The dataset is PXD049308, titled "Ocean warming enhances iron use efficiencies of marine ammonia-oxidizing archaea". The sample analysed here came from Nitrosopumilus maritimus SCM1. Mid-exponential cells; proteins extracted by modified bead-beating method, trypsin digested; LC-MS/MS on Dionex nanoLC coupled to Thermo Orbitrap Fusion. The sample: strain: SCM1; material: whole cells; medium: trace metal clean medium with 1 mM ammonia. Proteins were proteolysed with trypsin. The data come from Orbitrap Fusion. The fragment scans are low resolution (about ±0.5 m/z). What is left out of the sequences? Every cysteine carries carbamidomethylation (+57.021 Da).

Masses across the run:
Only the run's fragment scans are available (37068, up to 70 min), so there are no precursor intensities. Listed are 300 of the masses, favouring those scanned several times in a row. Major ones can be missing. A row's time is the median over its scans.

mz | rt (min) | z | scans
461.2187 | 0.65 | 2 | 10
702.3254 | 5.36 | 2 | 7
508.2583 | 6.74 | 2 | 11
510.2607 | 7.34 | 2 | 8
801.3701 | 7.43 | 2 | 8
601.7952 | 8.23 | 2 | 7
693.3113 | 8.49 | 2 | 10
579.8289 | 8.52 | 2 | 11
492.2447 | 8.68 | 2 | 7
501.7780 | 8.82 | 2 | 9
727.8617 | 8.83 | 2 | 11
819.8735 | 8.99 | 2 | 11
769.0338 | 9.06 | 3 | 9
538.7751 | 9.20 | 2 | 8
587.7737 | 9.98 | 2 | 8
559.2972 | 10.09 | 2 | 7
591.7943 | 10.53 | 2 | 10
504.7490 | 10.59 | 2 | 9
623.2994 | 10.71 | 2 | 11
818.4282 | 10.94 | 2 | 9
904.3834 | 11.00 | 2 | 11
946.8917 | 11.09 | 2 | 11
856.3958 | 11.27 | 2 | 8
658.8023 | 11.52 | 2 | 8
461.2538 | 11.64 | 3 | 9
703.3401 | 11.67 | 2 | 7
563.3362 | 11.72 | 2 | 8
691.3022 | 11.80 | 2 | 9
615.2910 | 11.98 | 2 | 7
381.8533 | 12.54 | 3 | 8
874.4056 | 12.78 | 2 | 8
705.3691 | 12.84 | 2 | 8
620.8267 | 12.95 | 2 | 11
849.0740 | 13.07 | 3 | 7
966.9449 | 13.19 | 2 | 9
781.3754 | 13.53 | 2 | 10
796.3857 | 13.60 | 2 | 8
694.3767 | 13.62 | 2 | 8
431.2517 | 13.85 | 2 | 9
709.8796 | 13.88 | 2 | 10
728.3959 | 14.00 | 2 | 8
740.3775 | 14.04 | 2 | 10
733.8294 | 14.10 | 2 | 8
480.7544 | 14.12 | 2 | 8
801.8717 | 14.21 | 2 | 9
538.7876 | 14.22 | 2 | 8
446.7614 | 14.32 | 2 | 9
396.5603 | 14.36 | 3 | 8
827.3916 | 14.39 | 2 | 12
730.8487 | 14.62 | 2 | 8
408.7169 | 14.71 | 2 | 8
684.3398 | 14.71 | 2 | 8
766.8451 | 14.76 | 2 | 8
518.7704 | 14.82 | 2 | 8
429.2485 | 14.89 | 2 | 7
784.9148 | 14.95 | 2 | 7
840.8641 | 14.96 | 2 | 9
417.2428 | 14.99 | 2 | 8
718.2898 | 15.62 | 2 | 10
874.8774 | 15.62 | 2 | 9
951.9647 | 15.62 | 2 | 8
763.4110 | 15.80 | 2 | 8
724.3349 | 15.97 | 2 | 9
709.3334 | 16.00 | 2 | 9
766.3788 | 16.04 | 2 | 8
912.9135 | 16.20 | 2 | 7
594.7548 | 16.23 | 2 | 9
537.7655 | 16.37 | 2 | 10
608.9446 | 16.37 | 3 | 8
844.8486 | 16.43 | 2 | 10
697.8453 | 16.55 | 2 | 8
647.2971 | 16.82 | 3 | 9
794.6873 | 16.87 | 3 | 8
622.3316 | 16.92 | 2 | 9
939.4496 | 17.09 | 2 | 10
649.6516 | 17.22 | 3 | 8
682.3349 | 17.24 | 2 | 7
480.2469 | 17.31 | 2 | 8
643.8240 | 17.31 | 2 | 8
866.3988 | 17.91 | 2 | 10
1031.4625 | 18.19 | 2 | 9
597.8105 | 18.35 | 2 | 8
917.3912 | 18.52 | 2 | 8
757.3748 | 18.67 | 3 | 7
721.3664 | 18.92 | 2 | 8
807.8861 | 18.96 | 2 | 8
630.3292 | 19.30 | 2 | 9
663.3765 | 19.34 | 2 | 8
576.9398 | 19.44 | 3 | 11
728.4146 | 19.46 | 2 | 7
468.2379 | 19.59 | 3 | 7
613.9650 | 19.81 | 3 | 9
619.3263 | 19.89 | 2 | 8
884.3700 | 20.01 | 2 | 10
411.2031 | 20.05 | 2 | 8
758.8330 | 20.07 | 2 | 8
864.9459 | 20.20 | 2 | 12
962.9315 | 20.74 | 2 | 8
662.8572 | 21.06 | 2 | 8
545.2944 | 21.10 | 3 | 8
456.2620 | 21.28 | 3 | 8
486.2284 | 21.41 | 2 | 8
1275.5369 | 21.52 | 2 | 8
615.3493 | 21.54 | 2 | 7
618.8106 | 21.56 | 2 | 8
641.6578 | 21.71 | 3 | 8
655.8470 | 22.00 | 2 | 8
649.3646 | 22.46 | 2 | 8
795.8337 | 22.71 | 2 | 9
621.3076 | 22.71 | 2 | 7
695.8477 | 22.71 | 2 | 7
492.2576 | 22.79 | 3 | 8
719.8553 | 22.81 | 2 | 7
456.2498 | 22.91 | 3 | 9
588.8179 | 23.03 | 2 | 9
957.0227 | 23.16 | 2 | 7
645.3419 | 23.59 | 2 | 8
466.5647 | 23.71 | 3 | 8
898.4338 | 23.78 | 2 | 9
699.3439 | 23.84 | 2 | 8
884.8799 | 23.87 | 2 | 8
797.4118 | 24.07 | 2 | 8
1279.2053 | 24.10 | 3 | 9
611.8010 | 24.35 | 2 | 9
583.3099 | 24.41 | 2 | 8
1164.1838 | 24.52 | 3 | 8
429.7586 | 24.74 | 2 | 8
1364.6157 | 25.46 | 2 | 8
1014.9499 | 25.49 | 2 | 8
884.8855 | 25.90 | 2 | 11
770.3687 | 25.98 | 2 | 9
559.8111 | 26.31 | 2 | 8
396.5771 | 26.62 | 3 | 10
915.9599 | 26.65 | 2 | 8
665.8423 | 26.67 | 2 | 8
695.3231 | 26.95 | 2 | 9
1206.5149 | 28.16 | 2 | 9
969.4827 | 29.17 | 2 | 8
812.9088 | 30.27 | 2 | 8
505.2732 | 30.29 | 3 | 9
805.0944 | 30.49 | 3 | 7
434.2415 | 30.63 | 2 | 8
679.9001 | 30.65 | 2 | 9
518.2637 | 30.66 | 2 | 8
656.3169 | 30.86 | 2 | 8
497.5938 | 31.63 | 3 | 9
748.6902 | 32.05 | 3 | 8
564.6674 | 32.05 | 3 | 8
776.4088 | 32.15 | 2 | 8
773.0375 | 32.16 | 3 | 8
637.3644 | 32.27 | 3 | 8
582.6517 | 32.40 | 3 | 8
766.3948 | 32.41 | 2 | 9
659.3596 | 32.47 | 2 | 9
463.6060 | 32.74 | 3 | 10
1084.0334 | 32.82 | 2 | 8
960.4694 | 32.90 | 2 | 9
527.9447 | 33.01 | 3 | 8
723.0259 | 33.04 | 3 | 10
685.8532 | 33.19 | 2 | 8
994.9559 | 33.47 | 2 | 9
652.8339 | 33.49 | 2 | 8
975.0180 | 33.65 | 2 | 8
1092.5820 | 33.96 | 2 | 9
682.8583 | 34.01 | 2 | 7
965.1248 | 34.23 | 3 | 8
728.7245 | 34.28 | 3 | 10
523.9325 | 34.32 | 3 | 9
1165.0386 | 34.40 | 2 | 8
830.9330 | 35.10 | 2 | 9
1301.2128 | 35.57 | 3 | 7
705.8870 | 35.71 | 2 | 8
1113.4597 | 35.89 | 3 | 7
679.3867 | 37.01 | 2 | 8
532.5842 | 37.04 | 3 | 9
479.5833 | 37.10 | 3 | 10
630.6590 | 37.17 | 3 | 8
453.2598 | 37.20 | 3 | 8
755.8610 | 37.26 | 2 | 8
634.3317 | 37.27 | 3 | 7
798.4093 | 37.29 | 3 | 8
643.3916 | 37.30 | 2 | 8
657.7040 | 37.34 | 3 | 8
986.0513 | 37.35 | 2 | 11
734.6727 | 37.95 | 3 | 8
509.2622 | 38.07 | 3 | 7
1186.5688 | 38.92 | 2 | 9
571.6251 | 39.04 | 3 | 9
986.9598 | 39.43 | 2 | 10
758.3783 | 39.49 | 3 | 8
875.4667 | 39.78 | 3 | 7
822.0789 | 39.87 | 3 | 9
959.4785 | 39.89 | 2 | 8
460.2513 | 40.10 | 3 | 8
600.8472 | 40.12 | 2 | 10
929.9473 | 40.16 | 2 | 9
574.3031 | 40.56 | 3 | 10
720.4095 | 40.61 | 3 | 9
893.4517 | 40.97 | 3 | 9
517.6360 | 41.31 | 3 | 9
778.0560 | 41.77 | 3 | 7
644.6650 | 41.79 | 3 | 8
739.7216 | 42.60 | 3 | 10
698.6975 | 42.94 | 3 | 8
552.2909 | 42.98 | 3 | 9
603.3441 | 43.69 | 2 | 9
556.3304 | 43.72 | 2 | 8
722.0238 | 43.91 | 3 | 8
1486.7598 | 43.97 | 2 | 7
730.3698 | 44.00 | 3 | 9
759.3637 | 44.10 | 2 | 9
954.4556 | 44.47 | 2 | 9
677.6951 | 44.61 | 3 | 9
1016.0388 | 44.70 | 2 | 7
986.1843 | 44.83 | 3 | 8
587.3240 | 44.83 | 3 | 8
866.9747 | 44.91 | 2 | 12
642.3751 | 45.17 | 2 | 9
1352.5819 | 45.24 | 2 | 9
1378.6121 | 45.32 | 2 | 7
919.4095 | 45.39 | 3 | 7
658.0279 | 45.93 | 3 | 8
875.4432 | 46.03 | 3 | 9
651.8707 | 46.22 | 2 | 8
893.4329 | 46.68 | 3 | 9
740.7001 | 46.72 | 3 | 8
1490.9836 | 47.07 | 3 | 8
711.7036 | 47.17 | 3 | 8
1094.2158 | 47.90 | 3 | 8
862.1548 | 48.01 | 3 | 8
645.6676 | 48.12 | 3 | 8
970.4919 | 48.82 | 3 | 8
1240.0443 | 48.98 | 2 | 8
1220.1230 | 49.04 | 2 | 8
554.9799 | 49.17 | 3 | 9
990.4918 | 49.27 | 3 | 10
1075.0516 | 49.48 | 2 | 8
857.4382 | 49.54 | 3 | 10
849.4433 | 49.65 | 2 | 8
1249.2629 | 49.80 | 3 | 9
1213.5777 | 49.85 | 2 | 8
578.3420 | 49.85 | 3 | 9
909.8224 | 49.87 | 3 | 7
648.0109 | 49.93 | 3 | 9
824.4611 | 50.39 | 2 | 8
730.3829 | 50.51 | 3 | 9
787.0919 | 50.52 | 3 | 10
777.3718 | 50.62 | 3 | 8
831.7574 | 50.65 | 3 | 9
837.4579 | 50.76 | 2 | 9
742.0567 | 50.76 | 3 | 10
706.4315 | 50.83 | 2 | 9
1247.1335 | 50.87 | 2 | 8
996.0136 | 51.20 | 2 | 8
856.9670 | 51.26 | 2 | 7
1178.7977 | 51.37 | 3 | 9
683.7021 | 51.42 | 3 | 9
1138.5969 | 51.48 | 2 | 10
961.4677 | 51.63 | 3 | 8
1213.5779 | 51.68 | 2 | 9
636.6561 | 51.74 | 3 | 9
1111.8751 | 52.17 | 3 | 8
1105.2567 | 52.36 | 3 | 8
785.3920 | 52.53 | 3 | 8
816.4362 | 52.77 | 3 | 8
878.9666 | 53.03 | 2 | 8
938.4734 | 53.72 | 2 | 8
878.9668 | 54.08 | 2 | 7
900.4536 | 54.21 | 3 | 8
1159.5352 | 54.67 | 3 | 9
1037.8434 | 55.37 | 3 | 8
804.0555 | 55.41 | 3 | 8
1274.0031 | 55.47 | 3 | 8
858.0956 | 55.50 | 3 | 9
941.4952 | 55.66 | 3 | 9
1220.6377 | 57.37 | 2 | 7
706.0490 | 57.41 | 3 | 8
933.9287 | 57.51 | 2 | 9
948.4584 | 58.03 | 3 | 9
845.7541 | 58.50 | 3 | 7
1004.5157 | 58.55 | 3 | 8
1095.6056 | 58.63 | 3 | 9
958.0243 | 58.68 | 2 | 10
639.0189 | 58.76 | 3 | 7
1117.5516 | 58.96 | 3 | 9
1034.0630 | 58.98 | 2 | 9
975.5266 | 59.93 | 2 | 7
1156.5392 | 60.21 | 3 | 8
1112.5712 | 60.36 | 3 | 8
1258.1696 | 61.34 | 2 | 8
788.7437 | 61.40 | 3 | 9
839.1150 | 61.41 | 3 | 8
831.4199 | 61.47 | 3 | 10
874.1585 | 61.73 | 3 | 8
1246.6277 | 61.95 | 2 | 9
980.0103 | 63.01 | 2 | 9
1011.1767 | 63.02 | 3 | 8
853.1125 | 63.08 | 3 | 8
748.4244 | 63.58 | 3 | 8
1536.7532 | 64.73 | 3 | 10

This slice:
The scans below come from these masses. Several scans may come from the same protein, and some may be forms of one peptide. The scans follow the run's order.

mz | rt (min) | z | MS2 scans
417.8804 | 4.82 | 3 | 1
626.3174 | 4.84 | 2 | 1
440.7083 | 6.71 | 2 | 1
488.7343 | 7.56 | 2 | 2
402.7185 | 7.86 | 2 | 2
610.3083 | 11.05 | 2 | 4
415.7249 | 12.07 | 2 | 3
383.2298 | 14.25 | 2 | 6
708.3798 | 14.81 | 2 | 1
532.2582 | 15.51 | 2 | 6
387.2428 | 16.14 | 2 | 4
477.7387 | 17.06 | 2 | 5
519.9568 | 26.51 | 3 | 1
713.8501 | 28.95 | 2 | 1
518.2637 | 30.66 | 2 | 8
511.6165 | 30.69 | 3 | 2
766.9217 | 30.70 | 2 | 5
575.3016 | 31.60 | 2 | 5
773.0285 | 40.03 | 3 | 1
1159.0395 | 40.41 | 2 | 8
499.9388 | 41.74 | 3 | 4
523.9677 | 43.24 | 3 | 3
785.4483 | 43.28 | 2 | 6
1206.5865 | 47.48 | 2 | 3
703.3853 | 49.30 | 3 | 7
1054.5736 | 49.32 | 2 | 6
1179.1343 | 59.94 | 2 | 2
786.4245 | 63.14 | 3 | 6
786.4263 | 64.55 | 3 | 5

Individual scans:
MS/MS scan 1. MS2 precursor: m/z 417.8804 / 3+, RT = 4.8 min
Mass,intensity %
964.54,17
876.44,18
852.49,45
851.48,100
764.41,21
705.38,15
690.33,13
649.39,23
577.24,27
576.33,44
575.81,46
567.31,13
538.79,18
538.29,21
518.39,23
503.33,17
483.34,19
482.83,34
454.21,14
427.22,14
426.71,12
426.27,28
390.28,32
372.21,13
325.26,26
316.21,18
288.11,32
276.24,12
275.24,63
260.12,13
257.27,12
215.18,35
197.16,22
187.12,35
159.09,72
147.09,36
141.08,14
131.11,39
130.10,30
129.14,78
Marked peaks:
* 129.14 = y1-H2O
* 131.11 = a2
* 141.08 = b2-H2O
* 147.09 = y1
* 159.09 = b2
* 257.27 = y2-H2O
* 260.12 = a3
* 275.24 = y2
* 288.11 = b3
* 316.21 = y5-H2O²⁺ or y8-H2O³⁺
* 325.26 = y5²⁺
* 372.21 = y3-H2O
* 390.28 = y3
* 426.27 = y7²⁺
* 482.83 = y8²⁺
* 518.39 = y4
* 538.29 = y9-H2O²⁺
* 575.81 = y10²⁺
* 649.39 = y5
* 764.41 = y6
* 851.48 = y7
* 852.49 = y7 M+1
* 964.54 = y8
Top candidate: TGEISDMKDKK, confident, 99%
From: Elongation factor 2 (fusA, A9A4F5)

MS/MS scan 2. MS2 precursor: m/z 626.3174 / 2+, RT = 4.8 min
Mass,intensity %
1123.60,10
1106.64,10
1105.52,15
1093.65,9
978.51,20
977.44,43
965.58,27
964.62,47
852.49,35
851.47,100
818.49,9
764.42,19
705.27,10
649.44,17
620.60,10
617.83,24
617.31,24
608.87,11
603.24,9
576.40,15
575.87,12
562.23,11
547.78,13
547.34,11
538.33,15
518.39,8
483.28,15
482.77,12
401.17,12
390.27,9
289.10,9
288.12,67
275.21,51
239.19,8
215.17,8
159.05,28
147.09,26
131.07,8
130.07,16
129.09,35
Same neutral mass as scan 1, in a different charge state and at about the same time. Recurring here: that scan's y3, y4, y5, y6, y7, y8, y8²⁺ and y10²⁺.
Marked peaks:
* 129.09 = y1-H2O
* 147.09 = y1
* 159.05 = b2
* 275.21 = y2
* 288.12 = b3
* 390.27 = y3
* 401.17 = b4
* 482.77 = y8²⁺
* 518.39 = y4
* 538.33 = y9-H2O²⁺
* 547.34 = y9²⁺
* 575.87 = y10²⁺
* 603.24 = b6
* 617.31 = precursor-H2O²⁺
* 649.44 = y5
* 764.42 = y6
* 851.47 = y7
* 852.49 = y7 M+1
* 964.62 = y8
* 965.58 = y8 M+1
* 977.44 = b9
* 978.51 = b9 M+1
* 1093.65 = y9
* 1105.52 = b10
* 1106.64 = b10 M+1
Top candidate: TGEISDMKDKK, confident, 99%
From: Elongation factor 2 (fusA, A9A4F5)

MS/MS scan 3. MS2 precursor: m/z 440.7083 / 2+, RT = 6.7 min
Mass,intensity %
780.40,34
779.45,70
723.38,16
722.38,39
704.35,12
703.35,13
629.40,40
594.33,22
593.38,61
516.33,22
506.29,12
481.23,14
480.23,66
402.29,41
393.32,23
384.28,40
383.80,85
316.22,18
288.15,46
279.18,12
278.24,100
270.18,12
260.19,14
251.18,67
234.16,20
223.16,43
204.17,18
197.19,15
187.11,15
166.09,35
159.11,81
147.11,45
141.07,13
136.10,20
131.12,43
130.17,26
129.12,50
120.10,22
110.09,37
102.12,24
Relative to scan 1, this peptide measures about 371.22 Da lighter. Recurring here: scan 1's b2, b3 and y1. Moved by the same mass: scan 1's y5 to 278.24 (y2 here), y6 to 393.32 (y3 here), y7 to 480.23 (y4 here), y8 to 593.38 (y5 here).
Marked peaks:
* 129.12 = y1-H2O
* 131.12 = a2
* 141.07 = b2-H2O
* 147.11 = y1
* 159.11 = b2
* 260.19 = a3 or y2-H2O
* 270.18 = b3-H2O
* 278.24 = y2
* 288.15 = b3
* 393.32 = y3
* 480.23 = y4
* 481.23 = y4 M+1
* 593.38 = y5
* 594.33 = y5 M+1
* 722.38 = y6
* 723.38 = y6 M+1
* 779.45 = y7
* 780.40 = y7 M+1
Top candidate: TGEISDMK, confident, 99%
From: Elongation factor 2 (fusA, A9A4F5)

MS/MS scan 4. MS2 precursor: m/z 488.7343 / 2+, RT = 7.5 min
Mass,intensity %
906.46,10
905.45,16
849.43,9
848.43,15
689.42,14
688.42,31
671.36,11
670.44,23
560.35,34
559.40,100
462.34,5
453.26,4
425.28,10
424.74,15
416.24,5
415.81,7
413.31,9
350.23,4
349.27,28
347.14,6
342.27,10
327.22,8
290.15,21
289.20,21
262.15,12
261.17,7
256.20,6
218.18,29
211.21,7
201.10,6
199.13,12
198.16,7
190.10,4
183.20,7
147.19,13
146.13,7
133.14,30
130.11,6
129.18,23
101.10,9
Marked peaks:
* 101.10 = a2
* 129.18 = b2 or y1-H2O
* 147.19 = y1
* 201.10 = y2-NH3
* 218.18 = y2
* 261.17 = a3
* 289.20 = b3
* 349.27 = y3
* 350.23 = y3 M+1
* 424.74 = y7²⁺
* 453.26 = y8²⁺
* 462.34 = y4
* 559.40 = y5
* 560.35 = y5 M+1
* 670.44 = y6-H2O
* 688.42 = y6
* 689.42 = y6 M+1
* 848.43 = y7
* 849.43 = y7 M+1
* 905.45 = y8
* 906.46 = y8 M+1
Top candidate: AGCEPIMAK, confident, 99%
From: Elongation factor 2 (fusA, A9A4F5)

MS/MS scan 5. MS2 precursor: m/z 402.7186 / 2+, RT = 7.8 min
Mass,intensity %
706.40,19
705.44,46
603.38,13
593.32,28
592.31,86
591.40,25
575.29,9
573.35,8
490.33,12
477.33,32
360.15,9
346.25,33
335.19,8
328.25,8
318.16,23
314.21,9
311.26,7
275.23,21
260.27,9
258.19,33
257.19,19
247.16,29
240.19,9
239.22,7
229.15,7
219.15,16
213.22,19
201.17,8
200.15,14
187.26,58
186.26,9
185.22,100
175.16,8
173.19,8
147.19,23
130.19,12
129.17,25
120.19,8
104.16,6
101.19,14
Marked peaks:
* 104.16 = immonium M
* 129.17 = y1-H2O
* 147.19 = y1
* 185.22 = a2
* 213.22 = b2
* 239.22 = y4²⁺
* 257.19 = y2-H2O
* 258.19 = y2-NH3
* 275.23 = y2
* 311.26 = b3-NH3
* 346.25 = y3
* 477.33 = y4
* 575.29 = y5-NH3
* 592.31 = y5
* 593.32 = y5 M+1
* 705.44 = y6
* 706.40 = y6 M+1
Top candidate: VLDMAQK, confident, 99%
From: Elongation factor 2 (fusA, A9A4F5)

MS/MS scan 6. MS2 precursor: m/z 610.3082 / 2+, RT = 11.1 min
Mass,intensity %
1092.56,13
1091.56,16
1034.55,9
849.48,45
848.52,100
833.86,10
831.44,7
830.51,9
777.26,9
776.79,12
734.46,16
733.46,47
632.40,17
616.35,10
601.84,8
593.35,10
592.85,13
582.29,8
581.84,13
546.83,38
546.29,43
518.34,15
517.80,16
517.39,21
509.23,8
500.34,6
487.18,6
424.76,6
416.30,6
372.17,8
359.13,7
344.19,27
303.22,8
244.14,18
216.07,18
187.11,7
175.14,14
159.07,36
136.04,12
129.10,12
Marked peaks:
* 129.10 = b2
* 159.07 = immonium W
* 175.14 = y1
* 303.22 = y2
* 344.19 = a4
* 372.17 = b4
* 416.30 = y3
* 424.76 = y7²⁺
* 487.18 = b5
* 500.34 = y4-NH3
* 517.39 = y4
* 517.80 = y8²⁺
* 546.29 = y9²⁺
* 581.84 = y10²⁺
* 632.40 = y5
* 733.46 = y6
* 734.46 = y6 M+1
* 830.51 = y7-H2O
* 848.52 = y7
* 849.48 = y7 M+1
* 1034.55 = y8
* 1091.56 = y9
* 1092.56 = y9 M+1
Top candidate: GAGWDTDTIKR, confident, 99%
From: Elongation factor 2 (fusA, A9A4F5)

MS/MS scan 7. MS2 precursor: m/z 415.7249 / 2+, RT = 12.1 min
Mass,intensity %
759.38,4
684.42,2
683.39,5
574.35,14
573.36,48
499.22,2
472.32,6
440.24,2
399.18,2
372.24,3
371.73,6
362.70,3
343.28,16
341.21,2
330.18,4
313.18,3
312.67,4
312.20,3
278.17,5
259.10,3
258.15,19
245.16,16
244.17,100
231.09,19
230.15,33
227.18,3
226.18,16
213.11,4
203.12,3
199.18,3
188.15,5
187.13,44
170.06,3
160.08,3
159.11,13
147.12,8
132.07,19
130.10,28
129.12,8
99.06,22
Marked peaks:
* 129.12 = y1-H2O
* 130.10 = y1-NH3
* 147.12 = y1
* 159.11 = immonium W
* 226.18 = y2-H2O
* 230.15 = a2
* 244.17 = y2
* 258.15 = b2
* 341.21 = b3-H2O
* 343.28 = y3
* 472.32 = y4
* 573.36 = y5
* 574.35 = y5 M+1
* 759.38 = y6
Top candidate: AWTEVPK, confident, 99%
From: Elongation factor 2 (fusA, A9A4F5)

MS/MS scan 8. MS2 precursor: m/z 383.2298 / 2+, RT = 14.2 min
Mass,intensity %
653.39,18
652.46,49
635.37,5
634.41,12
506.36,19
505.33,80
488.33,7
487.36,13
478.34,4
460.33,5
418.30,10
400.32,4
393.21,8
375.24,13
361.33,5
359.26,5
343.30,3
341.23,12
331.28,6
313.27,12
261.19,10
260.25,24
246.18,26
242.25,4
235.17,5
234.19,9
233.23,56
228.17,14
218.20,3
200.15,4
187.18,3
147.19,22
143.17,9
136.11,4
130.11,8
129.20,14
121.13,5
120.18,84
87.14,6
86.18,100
Marked peaks:
* 120.18 = immonium F
* 129.20 = y1-H2O
* 147.19 = y1
* 233.23 = a2
* 242.25 = y2-H2O
* 260.25 = y2
* 261.19 = b2
* 343.30 = y3-H2O
* 361.33 = y3
* 400.32 = y4-H2O
* 418.30 = y4
* 478.34 = a5
* 487.36 = y5-H2O
* 505.33 = y5
* 634.41 = y6-H2O
* 652.46 = y6
* 653.39 = y6 M+1
Top candidate: LFSGTIK, confident, 99%
From: Elongation factor 2 (fusA, A9A4F5)

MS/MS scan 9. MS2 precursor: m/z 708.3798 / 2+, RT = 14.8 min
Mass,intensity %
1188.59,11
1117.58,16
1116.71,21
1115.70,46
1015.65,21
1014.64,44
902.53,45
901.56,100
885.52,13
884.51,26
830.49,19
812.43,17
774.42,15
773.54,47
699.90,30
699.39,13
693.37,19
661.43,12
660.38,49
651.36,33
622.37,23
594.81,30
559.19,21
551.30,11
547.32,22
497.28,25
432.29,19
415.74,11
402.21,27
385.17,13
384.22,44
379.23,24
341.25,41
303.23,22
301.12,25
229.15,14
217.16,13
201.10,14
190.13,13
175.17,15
Marked peaks:
* 175.17 = y1
* 301.12 = b3
* 303.23 = y2
* 384.22 = b4-H2O
* 402.21 = b4
* 432.29 = y3
* 497.28 = b5-H2O
* 547.32 = y4
* 622.37 = y10²⁺
* 651.36 = y11²⁺
* 660.38 = y5
* 661.43 = y5 M+1
* 699.39 = precursor-H2O²⁺
* 773.54 = y6
* 774.42 = y6 M+1
* 884.51 = y7-NH3
* 885.52 = y7-NH3 M+1
* 901.56 = y7
* 902.53 = y7 M+1
* 1014.64 = y8
* 1015.65 = y8 M+1
* 1115.70 = y9
* 1116.71 = y9 M+1
Top candidate: DGQTIQIIDEKR, confident, 99%
From: Elongation factor 2 (fusA, A9A4F5)

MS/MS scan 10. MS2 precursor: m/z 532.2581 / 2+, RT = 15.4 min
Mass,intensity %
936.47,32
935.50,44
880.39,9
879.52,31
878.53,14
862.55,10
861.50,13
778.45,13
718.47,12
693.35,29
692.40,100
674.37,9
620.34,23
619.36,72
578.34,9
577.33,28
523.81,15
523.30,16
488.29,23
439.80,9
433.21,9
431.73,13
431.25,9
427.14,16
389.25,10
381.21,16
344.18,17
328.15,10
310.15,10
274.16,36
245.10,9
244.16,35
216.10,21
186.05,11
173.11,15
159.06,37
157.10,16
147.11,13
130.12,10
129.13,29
Against scan 6, this peptide measures about 156.10 Da lighter. Shared peaks include that scan's b2. Moved by the same mass, divided by the ion's charge: scan 6's y2 to 147.11 (y1 here), y6 to 577.33 (y5 here), y7 to 692.40 (y6 here), y8 to 878.53 (y7 here), y8²⁺ to 439.80 (y7²⁺ here).
Marked peaks:
* 129.13 = b2
* 147.11 = y1
* 159.06 = immonium W
* 186.05 = b3
* 344.18 = a4
* 439.80 = y7²⁺
* 523.30 = precursor-H2O²⁺
* 577.33 = y5
* 578.34 = y5 M+1
* 674.37 = y6-H2O
* 692.40 = y6
* 693.35 = y6 M+1
* 861.50 = y7-NH3
* 878.53 = y7
* 935.50 = y8
* 936.47 = y8 M+1
Top candidate: GAGWDTDTIK, confident, 99%
From: Elongation factor 2 (fusA, A9A4F5)

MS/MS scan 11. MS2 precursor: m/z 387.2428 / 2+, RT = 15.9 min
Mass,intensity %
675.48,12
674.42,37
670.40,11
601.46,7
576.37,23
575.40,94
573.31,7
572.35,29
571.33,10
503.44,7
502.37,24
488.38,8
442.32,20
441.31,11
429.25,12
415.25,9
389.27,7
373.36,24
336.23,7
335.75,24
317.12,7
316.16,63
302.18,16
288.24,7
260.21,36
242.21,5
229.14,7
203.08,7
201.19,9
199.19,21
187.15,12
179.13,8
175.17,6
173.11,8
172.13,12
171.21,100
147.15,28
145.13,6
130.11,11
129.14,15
Marked peaks:
* 129.14 = y1-H2O
* 147.15 = y1
* 171.21 = a2
* 199.19 = b2
* 242.21 = y2-H2O
* 260.21 = y2
* 288.24 = y5²⁺
* 373.36 = y3
* 488.38 = y4
* 575.40 = y5
* 576.37 = y5 M+1
* 674.42 = y6
* 675.48 = y6 M+1
Top candidate: VVSDLLK, confident, 99%
From: Elongation factor 2 (fusA, A9A4F5)

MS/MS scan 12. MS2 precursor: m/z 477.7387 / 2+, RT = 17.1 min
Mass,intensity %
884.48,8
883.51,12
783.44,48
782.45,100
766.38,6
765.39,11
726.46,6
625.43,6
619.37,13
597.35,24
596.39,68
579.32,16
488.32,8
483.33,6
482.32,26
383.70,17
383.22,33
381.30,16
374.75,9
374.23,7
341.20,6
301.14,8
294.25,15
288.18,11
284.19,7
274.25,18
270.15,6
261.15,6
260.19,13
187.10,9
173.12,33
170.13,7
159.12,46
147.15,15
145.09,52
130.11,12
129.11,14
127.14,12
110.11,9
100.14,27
Marked peaks:
* 129.11 = y1-H2O
* 145.09 = a2
* 147.15 = y1
* 159.12 = immonium W
* 173.12 = b2
* 294.25 = y2
* 341.20 = b3-H2O
* 381.30 = y3
* 482.32 = y4
* 483.33 = y4 M+1
* 579.32 = y5-NH3
* 596.39 = y5
* 597.35 = y5 M+1
* 765.39 = y6-NH3
* 766.38 = y6-NH3 M+1
* 782.45 = y6
* 783.44 = y6 M+1
* 883.51 = y7
* 884.48 = y7 M+1
Top candidate: ATWNTSFK, confident, 99%
From: Elongation factor 2 (fusA, A9A4F5)

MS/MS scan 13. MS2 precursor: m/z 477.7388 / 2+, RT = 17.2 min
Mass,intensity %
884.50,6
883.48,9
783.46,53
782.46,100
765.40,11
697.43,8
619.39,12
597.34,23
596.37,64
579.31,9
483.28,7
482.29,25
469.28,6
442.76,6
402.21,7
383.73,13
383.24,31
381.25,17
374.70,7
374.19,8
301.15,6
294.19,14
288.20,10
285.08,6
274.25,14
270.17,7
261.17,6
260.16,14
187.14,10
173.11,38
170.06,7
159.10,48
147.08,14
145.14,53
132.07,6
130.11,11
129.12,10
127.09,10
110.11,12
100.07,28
The same precursor as scan 12 and at about the same time. Shared peaks include that scan's b2, y1, y2, y3, y4, y5, y6 and y7.
Marked peaks:
* 129.12 = y1-H2O
* 130.11 = y1-NH3
* 145.14 = a2
* 147.08 = y1
* 159.10 = immonium W
* 173.11 = b2
* 294.19 = y2
* 381.25 = y3
* 482.29 = y4
* 483.28 = y4 M+1
* 579.31 = y5-NH3
* 596.37 = y5
* 597.34 = y5 M+1
* 765.40 = y6-NH3
* 782.46 = y6
* 783.46 = y6 M+1
* 883.48 = y7
* 884.50 = y7 M+1
Top candidate: ATWNTSFK, confident, 99%
From: Elongation factor 2 (fusA, A9A4F5)

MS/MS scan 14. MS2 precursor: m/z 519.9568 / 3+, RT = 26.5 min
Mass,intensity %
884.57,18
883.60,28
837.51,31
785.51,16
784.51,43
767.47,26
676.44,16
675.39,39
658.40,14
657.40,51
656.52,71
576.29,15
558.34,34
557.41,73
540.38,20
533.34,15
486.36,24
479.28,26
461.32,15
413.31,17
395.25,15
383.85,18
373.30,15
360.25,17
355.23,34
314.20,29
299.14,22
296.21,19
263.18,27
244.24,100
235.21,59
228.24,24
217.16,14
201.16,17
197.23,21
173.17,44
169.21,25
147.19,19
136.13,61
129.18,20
Marked peaks:
* 129.18 = y1-H2O
* 136.13 = immonium Y
* 147.19 = y1
* 235.21 = a2
* 244.24 = y2
* 263.18 = b2
* 355.23 = y3-H2O
* 373.30 = y3
* 383.85 = y7-H2O²⁺
* 461.32 = b4-H2O
* 479.28 = b4
* 486.36 = y4
* 540.38 = y10²⁺ or y5-NH3
* 557.41 = y5
* 558.34 = y5 M+1
* 576.29 = b5
* 656.52 = y6
* 675.39 = b6
* 676.44 = b6 M+1
* 767.47 = y7-NH3
* 784.51 = y7
* 785.51 = y7 M+1
* 883.60 = y8
* 884.57 = y8 M+1
Top candidate: YVSEPVVQVAIEPK, confident, 99%
From: Elongation factor 2 (fusA, A9A4F5)

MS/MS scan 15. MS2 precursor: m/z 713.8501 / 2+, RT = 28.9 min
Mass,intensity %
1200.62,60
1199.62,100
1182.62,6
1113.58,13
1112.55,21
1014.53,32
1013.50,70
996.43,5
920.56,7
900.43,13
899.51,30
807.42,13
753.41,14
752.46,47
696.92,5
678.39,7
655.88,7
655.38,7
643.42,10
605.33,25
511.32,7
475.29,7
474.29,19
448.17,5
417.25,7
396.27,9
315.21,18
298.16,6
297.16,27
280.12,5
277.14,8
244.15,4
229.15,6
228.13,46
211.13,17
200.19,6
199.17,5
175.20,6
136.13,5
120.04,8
Marked peaks:
* 120.04 = immonium F
* 175.20 = y1
* 200.19 = a2
* 211.13 = b2-NH3
* 228.13 = b2
* 297.16 = b3-H2O
* 315.21 = b3
* 396.27 = b4-H2O
* 417.25 = y3
* 474.29 = y4
* 475.29 = y4 M+1
* 511.32 = b5-NH3
* 605.33 = y5
* 655.38 = y11-H2O²⁺
* 752.46 = y6
* 753.41 = y6 M+1
* 899.51 = y7
* 900.43 = y7 M+1
* 996.43 = y8-NH3
* 1013.50 = y8
* 1014.53 = y8 M+1
* 1112.55 = y9
* 1113.58 = y9 M+1
* 1182.62 = y10-NH3
* 1199.62 = y10
* 1200.62 = y10 M+1
Top candidate: VQSVNFFMGNQR, confident, 99%
From: Elongation factor 2 (fusA, A9A4F5)

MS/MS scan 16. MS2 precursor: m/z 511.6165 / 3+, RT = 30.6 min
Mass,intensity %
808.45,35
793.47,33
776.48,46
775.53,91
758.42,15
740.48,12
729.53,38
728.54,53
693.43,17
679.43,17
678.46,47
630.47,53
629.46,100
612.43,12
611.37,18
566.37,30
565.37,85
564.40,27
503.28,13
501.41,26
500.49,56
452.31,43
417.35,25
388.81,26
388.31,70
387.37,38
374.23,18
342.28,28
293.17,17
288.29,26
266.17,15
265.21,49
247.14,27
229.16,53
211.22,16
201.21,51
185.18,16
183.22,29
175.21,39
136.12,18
Marked peaks:
* 136.12 = immonium Y
* 175.21 = y1
* 201.21 = a2
* 211.22 = b2-H2O
* 229.16 = b2
* 342.28 = b3
* 388.31 = y6²⁺
* 452.31 = y3
* 565.37 = y4
* 566.37 = y4 M+1
* 611.37 = b6-H2O
* 629.46 = b6
* 630.47 = b6 M+1
* 678.46 = y5
* 679.43 = y5 M+1
* 740.48 = b7-H2O
* 758.42 = b7
* 775.53 = y6
* 776.48 = y6 M+1
Top candidate: VEIVTSEPLINYR, confident, 99%
From: Elongation factor 2 (fusA, A9A4F5)

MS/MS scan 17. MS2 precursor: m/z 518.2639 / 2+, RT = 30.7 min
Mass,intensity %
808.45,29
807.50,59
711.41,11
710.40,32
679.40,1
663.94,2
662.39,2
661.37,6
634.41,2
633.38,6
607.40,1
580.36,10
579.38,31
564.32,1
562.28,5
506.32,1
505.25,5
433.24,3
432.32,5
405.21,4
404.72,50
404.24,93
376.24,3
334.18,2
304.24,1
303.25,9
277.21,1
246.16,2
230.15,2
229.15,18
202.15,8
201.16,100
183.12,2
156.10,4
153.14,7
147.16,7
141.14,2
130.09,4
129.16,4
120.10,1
Marked peaks:
* 120.10 = immonium F
* 129.16 = y1-H2O
* 147.16 = y1
* 201.16 = a2
* 229.15 = b2
* 303.25 = y3
* 404.24 = y7²⁺
* 432.32 = y4
* 562.28 = y5-NH3
* 579.38 = y5
* 580.36 = y5 M+1
* 710.40 = y6
* 711.41 = y6 M+1
* 807.50 = y7
* 808.45 = y7 M+1
Top candidate: DIPMFEGVK, confident, 99%
From: Elongation factor 2 (fusA, A9A4F5)

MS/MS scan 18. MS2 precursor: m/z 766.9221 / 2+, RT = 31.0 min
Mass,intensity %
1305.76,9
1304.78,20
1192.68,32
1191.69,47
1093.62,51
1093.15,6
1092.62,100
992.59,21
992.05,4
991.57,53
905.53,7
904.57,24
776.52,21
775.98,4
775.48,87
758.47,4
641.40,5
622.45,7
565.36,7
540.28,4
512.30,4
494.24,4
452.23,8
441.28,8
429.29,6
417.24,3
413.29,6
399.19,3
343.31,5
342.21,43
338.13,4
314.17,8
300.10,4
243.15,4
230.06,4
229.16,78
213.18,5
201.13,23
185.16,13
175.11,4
The same neutral mass as scan 16, in a different charge state and at about the same time. The peaks in common include that scan's b2, b3, y1, y3, y4 and y6.
Marked peaks:
* 175.11 = y1
* 201.13 = a2
* 229.16 = b2
* 314.17 = a3
* 338.13 = y2
* 342.21 = b3
* 413.29 = a4
* 441.28 = b4
* 452.23 = y3
* 565.36 = y4
* 775.48 = y6
* 904.57 = y7
* 905.53 = y7 M+1
* 991.57 = y8
* 1092.62 = y9
* 1191.69 = y10
* 1192.68 = y10 M+1
* 1304.78 = y11
* 1305.76 = y11 M+1
Top candidate: VEIVTSEPLINYR, confident, 99%
From: Elongation factor 2 (fusA, A9A4F5)

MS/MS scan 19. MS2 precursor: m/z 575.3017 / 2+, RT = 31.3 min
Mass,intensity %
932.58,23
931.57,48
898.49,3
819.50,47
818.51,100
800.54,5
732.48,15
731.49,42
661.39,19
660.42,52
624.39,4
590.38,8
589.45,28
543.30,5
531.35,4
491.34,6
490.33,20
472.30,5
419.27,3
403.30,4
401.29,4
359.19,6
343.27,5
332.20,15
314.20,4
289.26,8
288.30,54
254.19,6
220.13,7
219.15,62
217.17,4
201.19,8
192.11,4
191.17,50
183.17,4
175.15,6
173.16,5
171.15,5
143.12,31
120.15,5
Marked peaks:
* 175.15 = y1
* 191.17 = a2
* 201.19 = b2-H2O
* 219.15 = b2
* 288.30 = y2
* 314.20 = b3-H2O
* 332.20 = b3
* 401.29 = b4-H2O
* 403.30 = y3
* 419.27 = b4
* 490.33 = y4 or b5
* 543.30 = b6-H2O
* 589.45 = y5
* 590.38 = y5 M+1
* 660.42 = y6
* 661.39 = y6 M+1
* 731.49 = y7
* 732.48 = y7 M+1
* 800.54 = y8-H2O
* 818.51 = y8
* 819.50 = y8 M+1
* 931.57 = y9
* 932.58 = y9 M+1
Top candidate: SMLSAAVSDIR, confident, 99%
From: Elongation factor 2 (fusA, A9A4F5)

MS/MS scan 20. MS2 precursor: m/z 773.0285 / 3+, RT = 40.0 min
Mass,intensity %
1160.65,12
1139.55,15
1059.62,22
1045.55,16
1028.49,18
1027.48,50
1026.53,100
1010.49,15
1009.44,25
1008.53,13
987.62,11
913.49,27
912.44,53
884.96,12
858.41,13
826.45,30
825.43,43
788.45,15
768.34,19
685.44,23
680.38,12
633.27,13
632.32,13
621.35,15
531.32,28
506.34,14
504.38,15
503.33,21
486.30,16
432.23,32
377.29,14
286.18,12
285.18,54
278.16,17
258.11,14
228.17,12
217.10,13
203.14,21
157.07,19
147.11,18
Marked peaks:
* 147.11 = y1
* 157.07 = b2
* 278.16 = y2
* 285.18 = b3
* 377.29 = y3
* 432.23 = b4
* 503.33 = a5
* 506.34 = y4
* 531.32 = b5
* 621.35 = y5
* 768.34 = y6
* 788.45 = b7
* 825.43 = y7
* 858.41 = b8-NH3
* 884.96 = y16-H2O²⁺
* 912.44 = y8
* 913.49 = y8 M+1
* 1009.44 = y9-NH3
* 1010.49 = y9-NH3 M+1
* 1026.53 = y9
* 1027.48 = y9 M+1
* 1139.55 = y10
Top candidate: GVQFVQESTDSINSGFDEVMK, confident, 99%
From: Elongation factor 2 (fusA, A9A4F5)

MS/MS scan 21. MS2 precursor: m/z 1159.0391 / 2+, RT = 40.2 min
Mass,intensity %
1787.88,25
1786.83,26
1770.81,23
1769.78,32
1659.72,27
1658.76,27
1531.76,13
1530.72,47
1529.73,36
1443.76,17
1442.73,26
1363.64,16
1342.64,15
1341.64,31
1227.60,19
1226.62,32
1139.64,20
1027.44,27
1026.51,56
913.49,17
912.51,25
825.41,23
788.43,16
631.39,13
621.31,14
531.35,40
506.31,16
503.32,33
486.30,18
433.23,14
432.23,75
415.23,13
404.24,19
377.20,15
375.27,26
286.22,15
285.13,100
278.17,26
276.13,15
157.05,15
Same neutral mass as scan 20, in a different charge state and at about the same time. Shared peaks include that scan's y2, y3, y4, y5, y7, y8, y9 and y10.
Marked peaks:
* 157.05 = b2
* 278.17 = y2
* 285.13 = b3
* 377.20 = y3
* 404.24 = a4
* 415.23 = b4-NH3
* 432.23 = b4
* 433.23 = b4 M+1
* 503.32 = a5
* 506.31 = y4
* 531.35 = b5
* 621.31 = y5
* 631.39 = a6
* 788.43 = b7
* 825.41 = y7
* 912.51 = y8
* 913.49 = y8 M+1
* 1026.51 = y9
* 1027.44 = y9 M+1
* 1139.64 = y10
* 1226.62 = y11
* 1227.60 = y11 M+1
* 1341.64 = y12
* 1342.64 = y12 M+1
* 1442.73 = y13
* 1443.76 = y13 M+1
* 1529.73 = y14
* 1658.76 = y15
* 1659.72 = y15 M+1
* 1769.78 = y16-NH3
* 1770.81 = y16-NH3 M+1
* 1786.83 = y16
* 1787.88 = y16 M+1
Top candidate: GVQFVQESTDSINSGFDEVMK, confident, 99%
From: Elongation factor 2 (fusA, A9A4F5)

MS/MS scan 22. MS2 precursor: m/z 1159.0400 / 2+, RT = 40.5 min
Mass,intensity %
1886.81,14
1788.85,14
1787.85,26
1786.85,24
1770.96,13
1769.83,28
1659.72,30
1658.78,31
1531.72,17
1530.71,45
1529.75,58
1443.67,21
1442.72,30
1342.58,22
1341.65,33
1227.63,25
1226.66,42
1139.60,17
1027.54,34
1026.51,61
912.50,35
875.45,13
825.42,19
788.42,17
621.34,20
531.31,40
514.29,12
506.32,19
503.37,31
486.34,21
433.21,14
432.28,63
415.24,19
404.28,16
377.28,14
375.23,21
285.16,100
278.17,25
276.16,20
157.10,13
The same neutral mass as scan 20, at another charge and at about the same time. Recurring here: scan 20's y2, y3, y4, y5, y7, y8, y9 and y10.
Marked peaks:
* 157.10 = b2
* 278.17 = y2
* 285.16 = b3
* 377.28 = y3
* 404.28 = a4
* 415.24 = b4-NH3
* 432.28 = b4
* 433.21 = b4 M+1
* 503.37 = a5
* 506.32 = y4
* 514.29 = b5-NH3
* 531.31 = b5
* 621.34 = y5
* 788.42 = b7
* 825.42 = y7
* 875.45 = b8
* 912.50 = y8
* 1026.51 = y9
* 1027.54 = y9 M+1
* 1139.60 = y10
* 1226.66 = y11
* 1227.63 = y11 M+1
* 1341.65 = y12
* 1342.58 = y12 M+1
* 1442.72 = y13
* 1443.67 = y13 M+1
* 1529.75 = y14
* 1530.71 = y14 M+1
* 1658.78 = y15
* 1659.72 = y15 M+1
* 1769.83 = y16-NH3
* 1770.96 = y16-NH3 M+1
* 1786.85 = y16
* 1787.85 = y16 M+1
Top candidate: GVQFVQESTDSINSGFDEVMK, confident, 99%
From: Elongation factor 2 (fusA, A9A4F5)

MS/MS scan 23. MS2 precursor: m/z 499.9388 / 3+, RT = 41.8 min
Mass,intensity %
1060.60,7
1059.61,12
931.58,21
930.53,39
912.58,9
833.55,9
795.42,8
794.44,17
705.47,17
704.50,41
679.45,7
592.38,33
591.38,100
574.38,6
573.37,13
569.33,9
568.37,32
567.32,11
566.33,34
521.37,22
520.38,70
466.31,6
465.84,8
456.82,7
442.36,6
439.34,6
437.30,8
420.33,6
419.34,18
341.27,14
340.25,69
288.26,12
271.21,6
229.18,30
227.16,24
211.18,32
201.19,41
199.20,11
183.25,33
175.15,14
Marked peaks:
* 175.15 = y1
* 201.19 = a2
* 211.18 = b2-H2O
* 229.18 = b2
* 271.21 = y2-NH3
* 288.26 = y2
* 419.34 = y3
* 420.33 = y3 M+1
* 439.34 = b4
* 456.82 = y8-H2O²⁺
* 465.84 = y8²⁺
* 520.38 = y4
* 521.37 = y4 M+1
* 568.37 = b5
* 569.33 = b5 M+1
* 573.37 = y5-H2O
* 591.38 = y5
* 592.38 = y5 M+1
* 704.50 = y6
* 705.47 = y6 M+1
* 794.44 = b7
* 795.42 = b7 M+1
* 833.55 = y7
* 912.58 = y8-H2O
* 930.53 = y8
* 931.58 = y8 M+1
* 1059.61 = y9
* 1060.60 = y9 M+1
Top candidate: VEPLEPEIATMLR, confident, 99%
From: Elongation factor 2 (fusA, A9A4F5)

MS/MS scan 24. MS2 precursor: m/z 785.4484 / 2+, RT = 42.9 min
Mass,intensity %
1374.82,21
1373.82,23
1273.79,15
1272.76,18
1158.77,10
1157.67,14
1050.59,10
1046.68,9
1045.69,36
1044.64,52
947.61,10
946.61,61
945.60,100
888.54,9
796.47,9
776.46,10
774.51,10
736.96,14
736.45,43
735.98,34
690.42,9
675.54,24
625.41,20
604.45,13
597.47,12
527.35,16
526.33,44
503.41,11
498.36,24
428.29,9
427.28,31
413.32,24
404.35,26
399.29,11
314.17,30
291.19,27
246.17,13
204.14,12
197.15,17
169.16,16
Marked peaks:
* 169.16 = a2
* 197.15 = b2
* 204.14 = y2
* 291.19 = y3
* 404.35 = y4
* 413.32 = b4
* 498.36 = a5
* 503.41 = y5
* 526.33 = b5
* 527.35 = b5 M+1
* 597.47 = a6
* 604.45 = y6
* 625.41 = b6
* 675.54 = y7
* 735.98 = y15²⁺
* 774.51 = y8
* 776.46 = precursor-H2O²⁺
* 796.47 = b8
* 888.54 = y9
* 945.60 = y10
* 946.61 = y10 M+1
* 1044.64 = y11
* 1045.69 = y11 M+1
* 1050.59 = b11-NH3
* 1157.67 = y12
* 1158.77 = y12 M+1
* 1272.76 = y13
* 1273.79 = y13 M+1
* 1373.82 = y14
* 1374.82 = y14 M+1
Top candidate: VPTDLVGNVATVLSGK, confident, 99%
From: Elongation factor 2 (fusA, A9A4F5)

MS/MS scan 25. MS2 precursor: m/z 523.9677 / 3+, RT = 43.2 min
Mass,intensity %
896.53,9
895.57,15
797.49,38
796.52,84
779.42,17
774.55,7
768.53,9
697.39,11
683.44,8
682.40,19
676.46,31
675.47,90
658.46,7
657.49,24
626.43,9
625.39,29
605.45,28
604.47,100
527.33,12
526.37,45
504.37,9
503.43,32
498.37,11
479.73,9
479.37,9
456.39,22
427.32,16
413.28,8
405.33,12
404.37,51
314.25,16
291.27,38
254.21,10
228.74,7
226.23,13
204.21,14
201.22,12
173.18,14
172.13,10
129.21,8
Same neutral mass as scan 24, in a different charge state and at about the same time. The peaks in common include scan 24's b8, y2, y3, y4, y5, y6, y7 and y8.
Marked peaks:
* 129.21 = y1-H2O
* 204.21 = y2
* 291.27 = y3
* 404.37 = y4
* 405.33 = y4 M+1
* 413.28 = b4
* 498.37 = a5
* 503.43 = y5
* 504.37 = y5 M+1
* 526.37 = b5
* 527.33 = b5 M+1
* 604.47 = y6
* 605.45 = y6 M+1
* 625.39 = b6
* 626.43 = b6 M+1
* 657.49 = y7-H2O
* 675.47 = y7
* 676.46 = y7 M+1
* 682.40 = b7
* 683.44 = b7 M+1
* 774.55 = y8
* 796.52 = b8
* 797.49 = b8 M+1
* 895.57 = b9
* 896.53 = b9 M+1
Top candidate: VPTDLVGNVATVLSGK, confident, 98%
From: Elongation factor 2 (fusA, A9A4F5)

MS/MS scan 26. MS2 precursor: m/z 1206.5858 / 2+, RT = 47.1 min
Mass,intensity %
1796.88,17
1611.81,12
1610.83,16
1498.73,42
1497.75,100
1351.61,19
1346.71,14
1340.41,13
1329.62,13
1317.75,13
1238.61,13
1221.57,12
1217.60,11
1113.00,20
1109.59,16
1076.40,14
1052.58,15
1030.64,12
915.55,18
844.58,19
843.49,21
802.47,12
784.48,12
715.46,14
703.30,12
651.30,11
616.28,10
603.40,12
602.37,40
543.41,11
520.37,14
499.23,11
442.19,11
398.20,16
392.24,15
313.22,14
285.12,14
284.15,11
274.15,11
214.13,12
Marked peaks:
* 285.12 = b4-H2O
* 398.20 = b5-H2O
* 616.28 = b7
* 651.30 = y5
* 784.48 = b9-H2O
* 802.47 = b9
* 915.55 = b10
* 1329.62 = y11
* 1497.75 = y13
* 1498.73 = y13 M+1
* 1610.83 = y14
* 1611.81 = y14 M+1
* 1796.88 = y16
Top candidate: GASSIVTGEIPASETFTLSEEMR, possible, 60%; else something unlisted, possible, 40%
From: Elongation factor 2 (fusA, A9A4F5), if the peptide is right

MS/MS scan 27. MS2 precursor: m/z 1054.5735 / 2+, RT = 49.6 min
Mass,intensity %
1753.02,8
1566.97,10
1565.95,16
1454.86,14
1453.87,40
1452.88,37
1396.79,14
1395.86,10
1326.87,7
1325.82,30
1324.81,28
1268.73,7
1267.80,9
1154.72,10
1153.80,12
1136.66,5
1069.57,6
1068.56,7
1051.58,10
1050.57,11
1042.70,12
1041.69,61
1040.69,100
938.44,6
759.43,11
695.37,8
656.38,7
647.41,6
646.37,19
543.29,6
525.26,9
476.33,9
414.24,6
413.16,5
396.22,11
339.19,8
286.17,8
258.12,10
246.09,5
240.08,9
Marked peaks:
* 240.08 = b2-H2O
* 246.09 = y2
* 258.12 = b2
* 339.19 = b3-H2O
* 396.22 = b4-H2O
* 414.24 = b4
* 476.33 = y4
* 525.26 = b5-H2O
* 543.29 = b5
* 646.37 = y6
* 647.41 = y6 M+1
* 656.38 = b6
* 695.37 = b7-H2O
* 759.43 = y7
* 938.44 = b10-NH3
* 1040.69 = y10
* 1041.69 = y10 M+1
* 1050.57 = b11-H2O
* 1068.56 = b11
* 1069.57 = b11 M+1
* 1136.66 = y11-NH3
* 1153.80 = y11
* 1154.72 = y11 M+1
* 1267.80 = y12
* 1268.73 = y12 M+1
* 1324.81 = y13
* 1395.86 = y14
* 1452.88 = y15
* 1453.87 = y15 M+1
* 1565.95 = y16
* 1566.97 = y16 M+1
Top candidate: EQVGELGAGNIPALLGLTEAR, confident, 99%
From: Elongation factor 2 (fusA, A9A4F5)

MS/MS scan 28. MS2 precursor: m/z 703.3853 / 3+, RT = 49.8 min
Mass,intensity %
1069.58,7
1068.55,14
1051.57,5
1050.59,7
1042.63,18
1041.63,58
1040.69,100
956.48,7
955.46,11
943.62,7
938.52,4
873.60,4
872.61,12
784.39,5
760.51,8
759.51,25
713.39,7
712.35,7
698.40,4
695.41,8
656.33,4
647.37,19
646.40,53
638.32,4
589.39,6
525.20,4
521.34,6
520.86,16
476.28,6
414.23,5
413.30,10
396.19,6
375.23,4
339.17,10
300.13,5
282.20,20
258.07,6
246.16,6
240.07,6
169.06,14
Same neutral mass as scan 27, at another charge and at about the same time. The peaks in common include scan 27's b2, b6, b11, y2, y4, y6, y7 and y10.
Marked peaks:
* 240.07 = b2-H2O
* 246.16 = y2
* 258.07 = b2
* 339.17 = b3-H2O
* 375.23 = y3
* 396.19 = b4-H2O
* 476.28 = y4
* 520.86 = y10²⁺
* 525.20 = b5-H2O
* 589.39 = y5
* 638.32 = b6-H2O
* 646.40 = y6
* 647.37 = y6 M+1
* 656.33 = b6
* 695.41 = b7-H2O
* 698.40 = y14²⁺
* 713.39 = b7
* 759.51 = y7
* 784.39 = b8
* 872.61 = y8
* 873.60 = y8 M+1
* 938.52 = b10-NH3
* 943.62 = y9
* 955.46 = b10
* 956.48 = b10 M+1
* 1040.69 = y10
* 1041.63 = y10 M+1
* 1050.59 = b11-H2O
* 1068.55 = b11
* 1069.58 = b11 M+1
Top candidate: EQVGELGAGNIPALLGLTEAR, confident, 99%
From: Elongation factor 2 (fusA, A9A4F5)

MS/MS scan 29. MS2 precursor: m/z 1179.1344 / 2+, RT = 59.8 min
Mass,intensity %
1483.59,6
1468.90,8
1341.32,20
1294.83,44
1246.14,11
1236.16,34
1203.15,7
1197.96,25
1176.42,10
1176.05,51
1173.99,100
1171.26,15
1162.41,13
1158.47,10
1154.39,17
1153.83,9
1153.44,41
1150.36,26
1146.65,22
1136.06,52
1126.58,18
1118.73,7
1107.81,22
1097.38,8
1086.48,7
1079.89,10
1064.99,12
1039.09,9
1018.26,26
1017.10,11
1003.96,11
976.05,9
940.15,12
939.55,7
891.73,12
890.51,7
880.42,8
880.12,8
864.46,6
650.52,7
Marked peaks:
* 1118.73 = b12
* 1468.90 = y14
Top candidate: ACMGALLTAGTAVLEPTLAIEVR, possible, 60%; else something unlisted, possible, 40%
From: Elongation factor 2 (fusA, A9A4F5), if the peptide is right

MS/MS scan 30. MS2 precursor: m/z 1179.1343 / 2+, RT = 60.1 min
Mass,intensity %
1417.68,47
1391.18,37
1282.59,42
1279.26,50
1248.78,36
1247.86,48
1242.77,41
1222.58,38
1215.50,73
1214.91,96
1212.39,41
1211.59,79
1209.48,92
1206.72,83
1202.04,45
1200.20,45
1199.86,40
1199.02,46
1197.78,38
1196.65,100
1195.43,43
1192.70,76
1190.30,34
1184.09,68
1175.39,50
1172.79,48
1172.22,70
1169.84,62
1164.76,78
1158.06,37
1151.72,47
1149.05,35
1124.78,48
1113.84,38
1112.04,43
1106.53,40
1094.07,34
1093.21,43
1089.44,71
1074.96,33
Marked peaks: no assignments
Top candidate: ACMGALLTAGTAVLEPTLAIEVR, possible, 60%; else something unlisted, possible, 40%
From: Elongation factor 2 (fusA, A9A4F5), if the peptide is right

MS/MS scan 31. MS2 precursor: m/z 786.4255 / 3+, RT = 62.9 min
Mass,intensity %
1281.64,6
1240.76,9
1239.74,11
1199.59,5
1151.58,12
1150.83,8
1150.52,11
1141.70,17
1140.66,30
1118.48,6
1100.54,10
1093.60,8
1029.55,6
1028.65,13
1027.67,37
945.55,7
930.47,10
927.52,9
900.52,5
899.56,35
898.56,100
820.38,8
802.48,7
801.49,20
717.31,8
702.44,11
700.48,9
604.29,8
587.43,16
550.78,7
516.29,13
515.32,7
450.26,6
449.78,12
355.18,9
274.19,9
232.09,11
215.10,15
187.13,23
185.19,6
Marked peaks:
* 215.10 = b2-NH3
* 232.09 = b2
* 274.19 = y2
* 449.78 = y8²⁺
* 515.32 = b11-H2O²⁺
* 516.29 = y4
* 550.78 = b12-H2O²⁺
* 587.43 = y5
* 604.29 = b6
* 700.48 = y6
* 717.31 = b7
* 801.49 = y7
* 802.48 = y7 M+1
* 820.38 = b17-H2O²⁺
* 898.56 = y8
* 899.56 = y8 M+1
* 1027.67 = y9
* 1028.65 = y9 M+1
* 1100.54 = b12-H2O
* 1118.48 = b12
* 1140.66 = y10
* 1141.70 = y10 M+1
* 1199.59 = b13-H2O
* 1239.74 = y11
* 1240.76 = y11 M+1
Top candidate: ACMGALLTAGTAVLEPTLAIEVR, confident, 99%
From: Elongation factor 2 (fusA, A9A4F5)

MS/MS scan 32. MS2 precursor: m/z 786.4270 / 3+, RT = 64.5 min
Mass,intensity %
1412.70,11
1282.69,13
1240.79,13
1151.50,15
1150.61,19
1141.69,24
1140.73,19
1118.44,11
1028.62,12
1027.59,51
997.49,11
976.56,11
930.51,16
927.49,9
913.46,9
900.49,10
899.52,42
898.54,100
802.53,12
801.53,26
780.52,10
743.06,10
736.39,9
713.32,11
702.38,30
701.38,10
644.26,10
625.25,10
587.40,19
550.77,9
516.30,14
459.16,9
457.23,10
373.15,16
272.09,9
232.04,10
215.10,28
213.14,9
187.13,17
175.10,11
Same precursor as scan 31, but 2 min later. Shared peaks include scan 31's b2, b12, y4, y5, y7, y8, y9 and y10.
Marked peaks:
* 175.10 = y1
* 232.04 = b2
* 516.30 = y4
* 550.77 = b12-H2O²⁺
* 587.40 = y5
* 780.52 = precursor-H2O³⁺
* 801.53 = y7
* 802.53 = y7 M+1
* 898.54 = y8
* 899.52 = y8 M+1
* 1027.59 = y9
* 1028.62 = y9 M+1
* 1118.44 = b12
* 1140.73 = y10
Top candidate: ACMGALLTAGTAVLEPTLAIEVR, probable, 90%
From: Elongation factor 2 (fusA, A9A4F5)

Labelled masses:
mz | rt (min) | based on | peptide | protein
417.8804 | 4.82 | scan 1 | TGEISDMKDKK | fusA
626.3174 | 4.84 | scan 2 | TGEISDMKDKK | fusA
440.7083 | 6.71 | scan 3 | TGEISDMK | fusA
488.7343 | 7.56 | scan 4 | AGCEPIMAK | fusA
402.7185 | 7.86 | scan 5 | VLDMAQK | fusA
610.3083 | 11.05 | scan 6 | GAGWDTDTIKR | fusA
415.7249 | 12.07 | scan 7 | AWTEVPK | fusA
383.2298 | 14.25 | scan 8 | LFSGTIK | fusA
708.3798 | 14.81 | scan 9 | DGQTIQIIDEKR | fusA
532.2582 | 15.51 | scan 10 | GAGWDTDTIK | fusA
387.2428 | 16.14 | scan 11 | VVSDLLK | fusA
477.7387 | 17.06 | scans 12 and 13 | ATWNTSFK | fusA
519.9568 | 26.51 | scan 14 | YVSEPVVQVAIEPK | fusA
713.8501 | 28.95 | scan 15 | VQSVNFFMGNQR | fusA
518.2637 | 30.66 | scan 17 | DIPMFEGVK | fusA
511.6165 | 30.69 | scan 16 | VEIVTSEPLINYR | fusA
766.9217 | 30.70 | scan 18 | VEIVTSEPLINYR | fusA
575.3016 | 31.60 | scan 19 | SMLSAAVSDIR | fusA
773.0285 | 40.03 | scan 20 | GVQFVQESTDSINSGFDEVMK | fusA
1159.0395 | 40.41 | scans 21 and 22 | GVQFVQESTDSINSGFDEVMK | fusA
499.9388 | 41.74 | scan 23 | VEPLEPEIATMLR | fusA
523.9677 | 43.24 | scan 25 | VPTDLVGNVATVLSGK | fusA
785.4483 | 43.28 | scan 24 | VPTDLVGNVATVLSGK | fusA
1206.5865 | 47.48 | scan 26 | GASSIVTGEIPASETFTLSEEMR (uncertain) | fusA, if the peptide is right
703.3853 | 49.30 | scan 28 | EQVGELGAGNIPALLGLTEAR | fusA
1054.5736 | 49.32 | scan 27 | EQVGELGAGNIPALLGLTEAR | fusA
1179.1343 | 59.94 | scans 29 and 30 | ACMGALLTAGTAVLEPTLAIEVR (uncertain) | fusA, if the peptide is right
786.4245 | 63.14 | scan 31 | ACMGALLTAGTAVLEPTLAIEVR | fusA
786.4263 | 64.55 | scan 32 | ACMGALLTAGTAVLEPTLAIEVR | fusA

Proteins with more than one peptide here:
- Scans 1, 2, 3, 4, 5, 6, 7, 8, 9, 10, 11, 12, 13, 14, 15, 16, 17, 18, 19, 20, 21, 22, 23, 24, 25, 27, 28, 31 and 32: 21 peptides of Elongation factor 2 (fusA, A9A4F5). These scans cover residues 312-330, 334-366, 376-398, 453-465, 470-478, 490-531, 548-568, 608-646, 650-656 and 686-711 of its 730 residues. Scans 26, 29 and 30 may belong here too.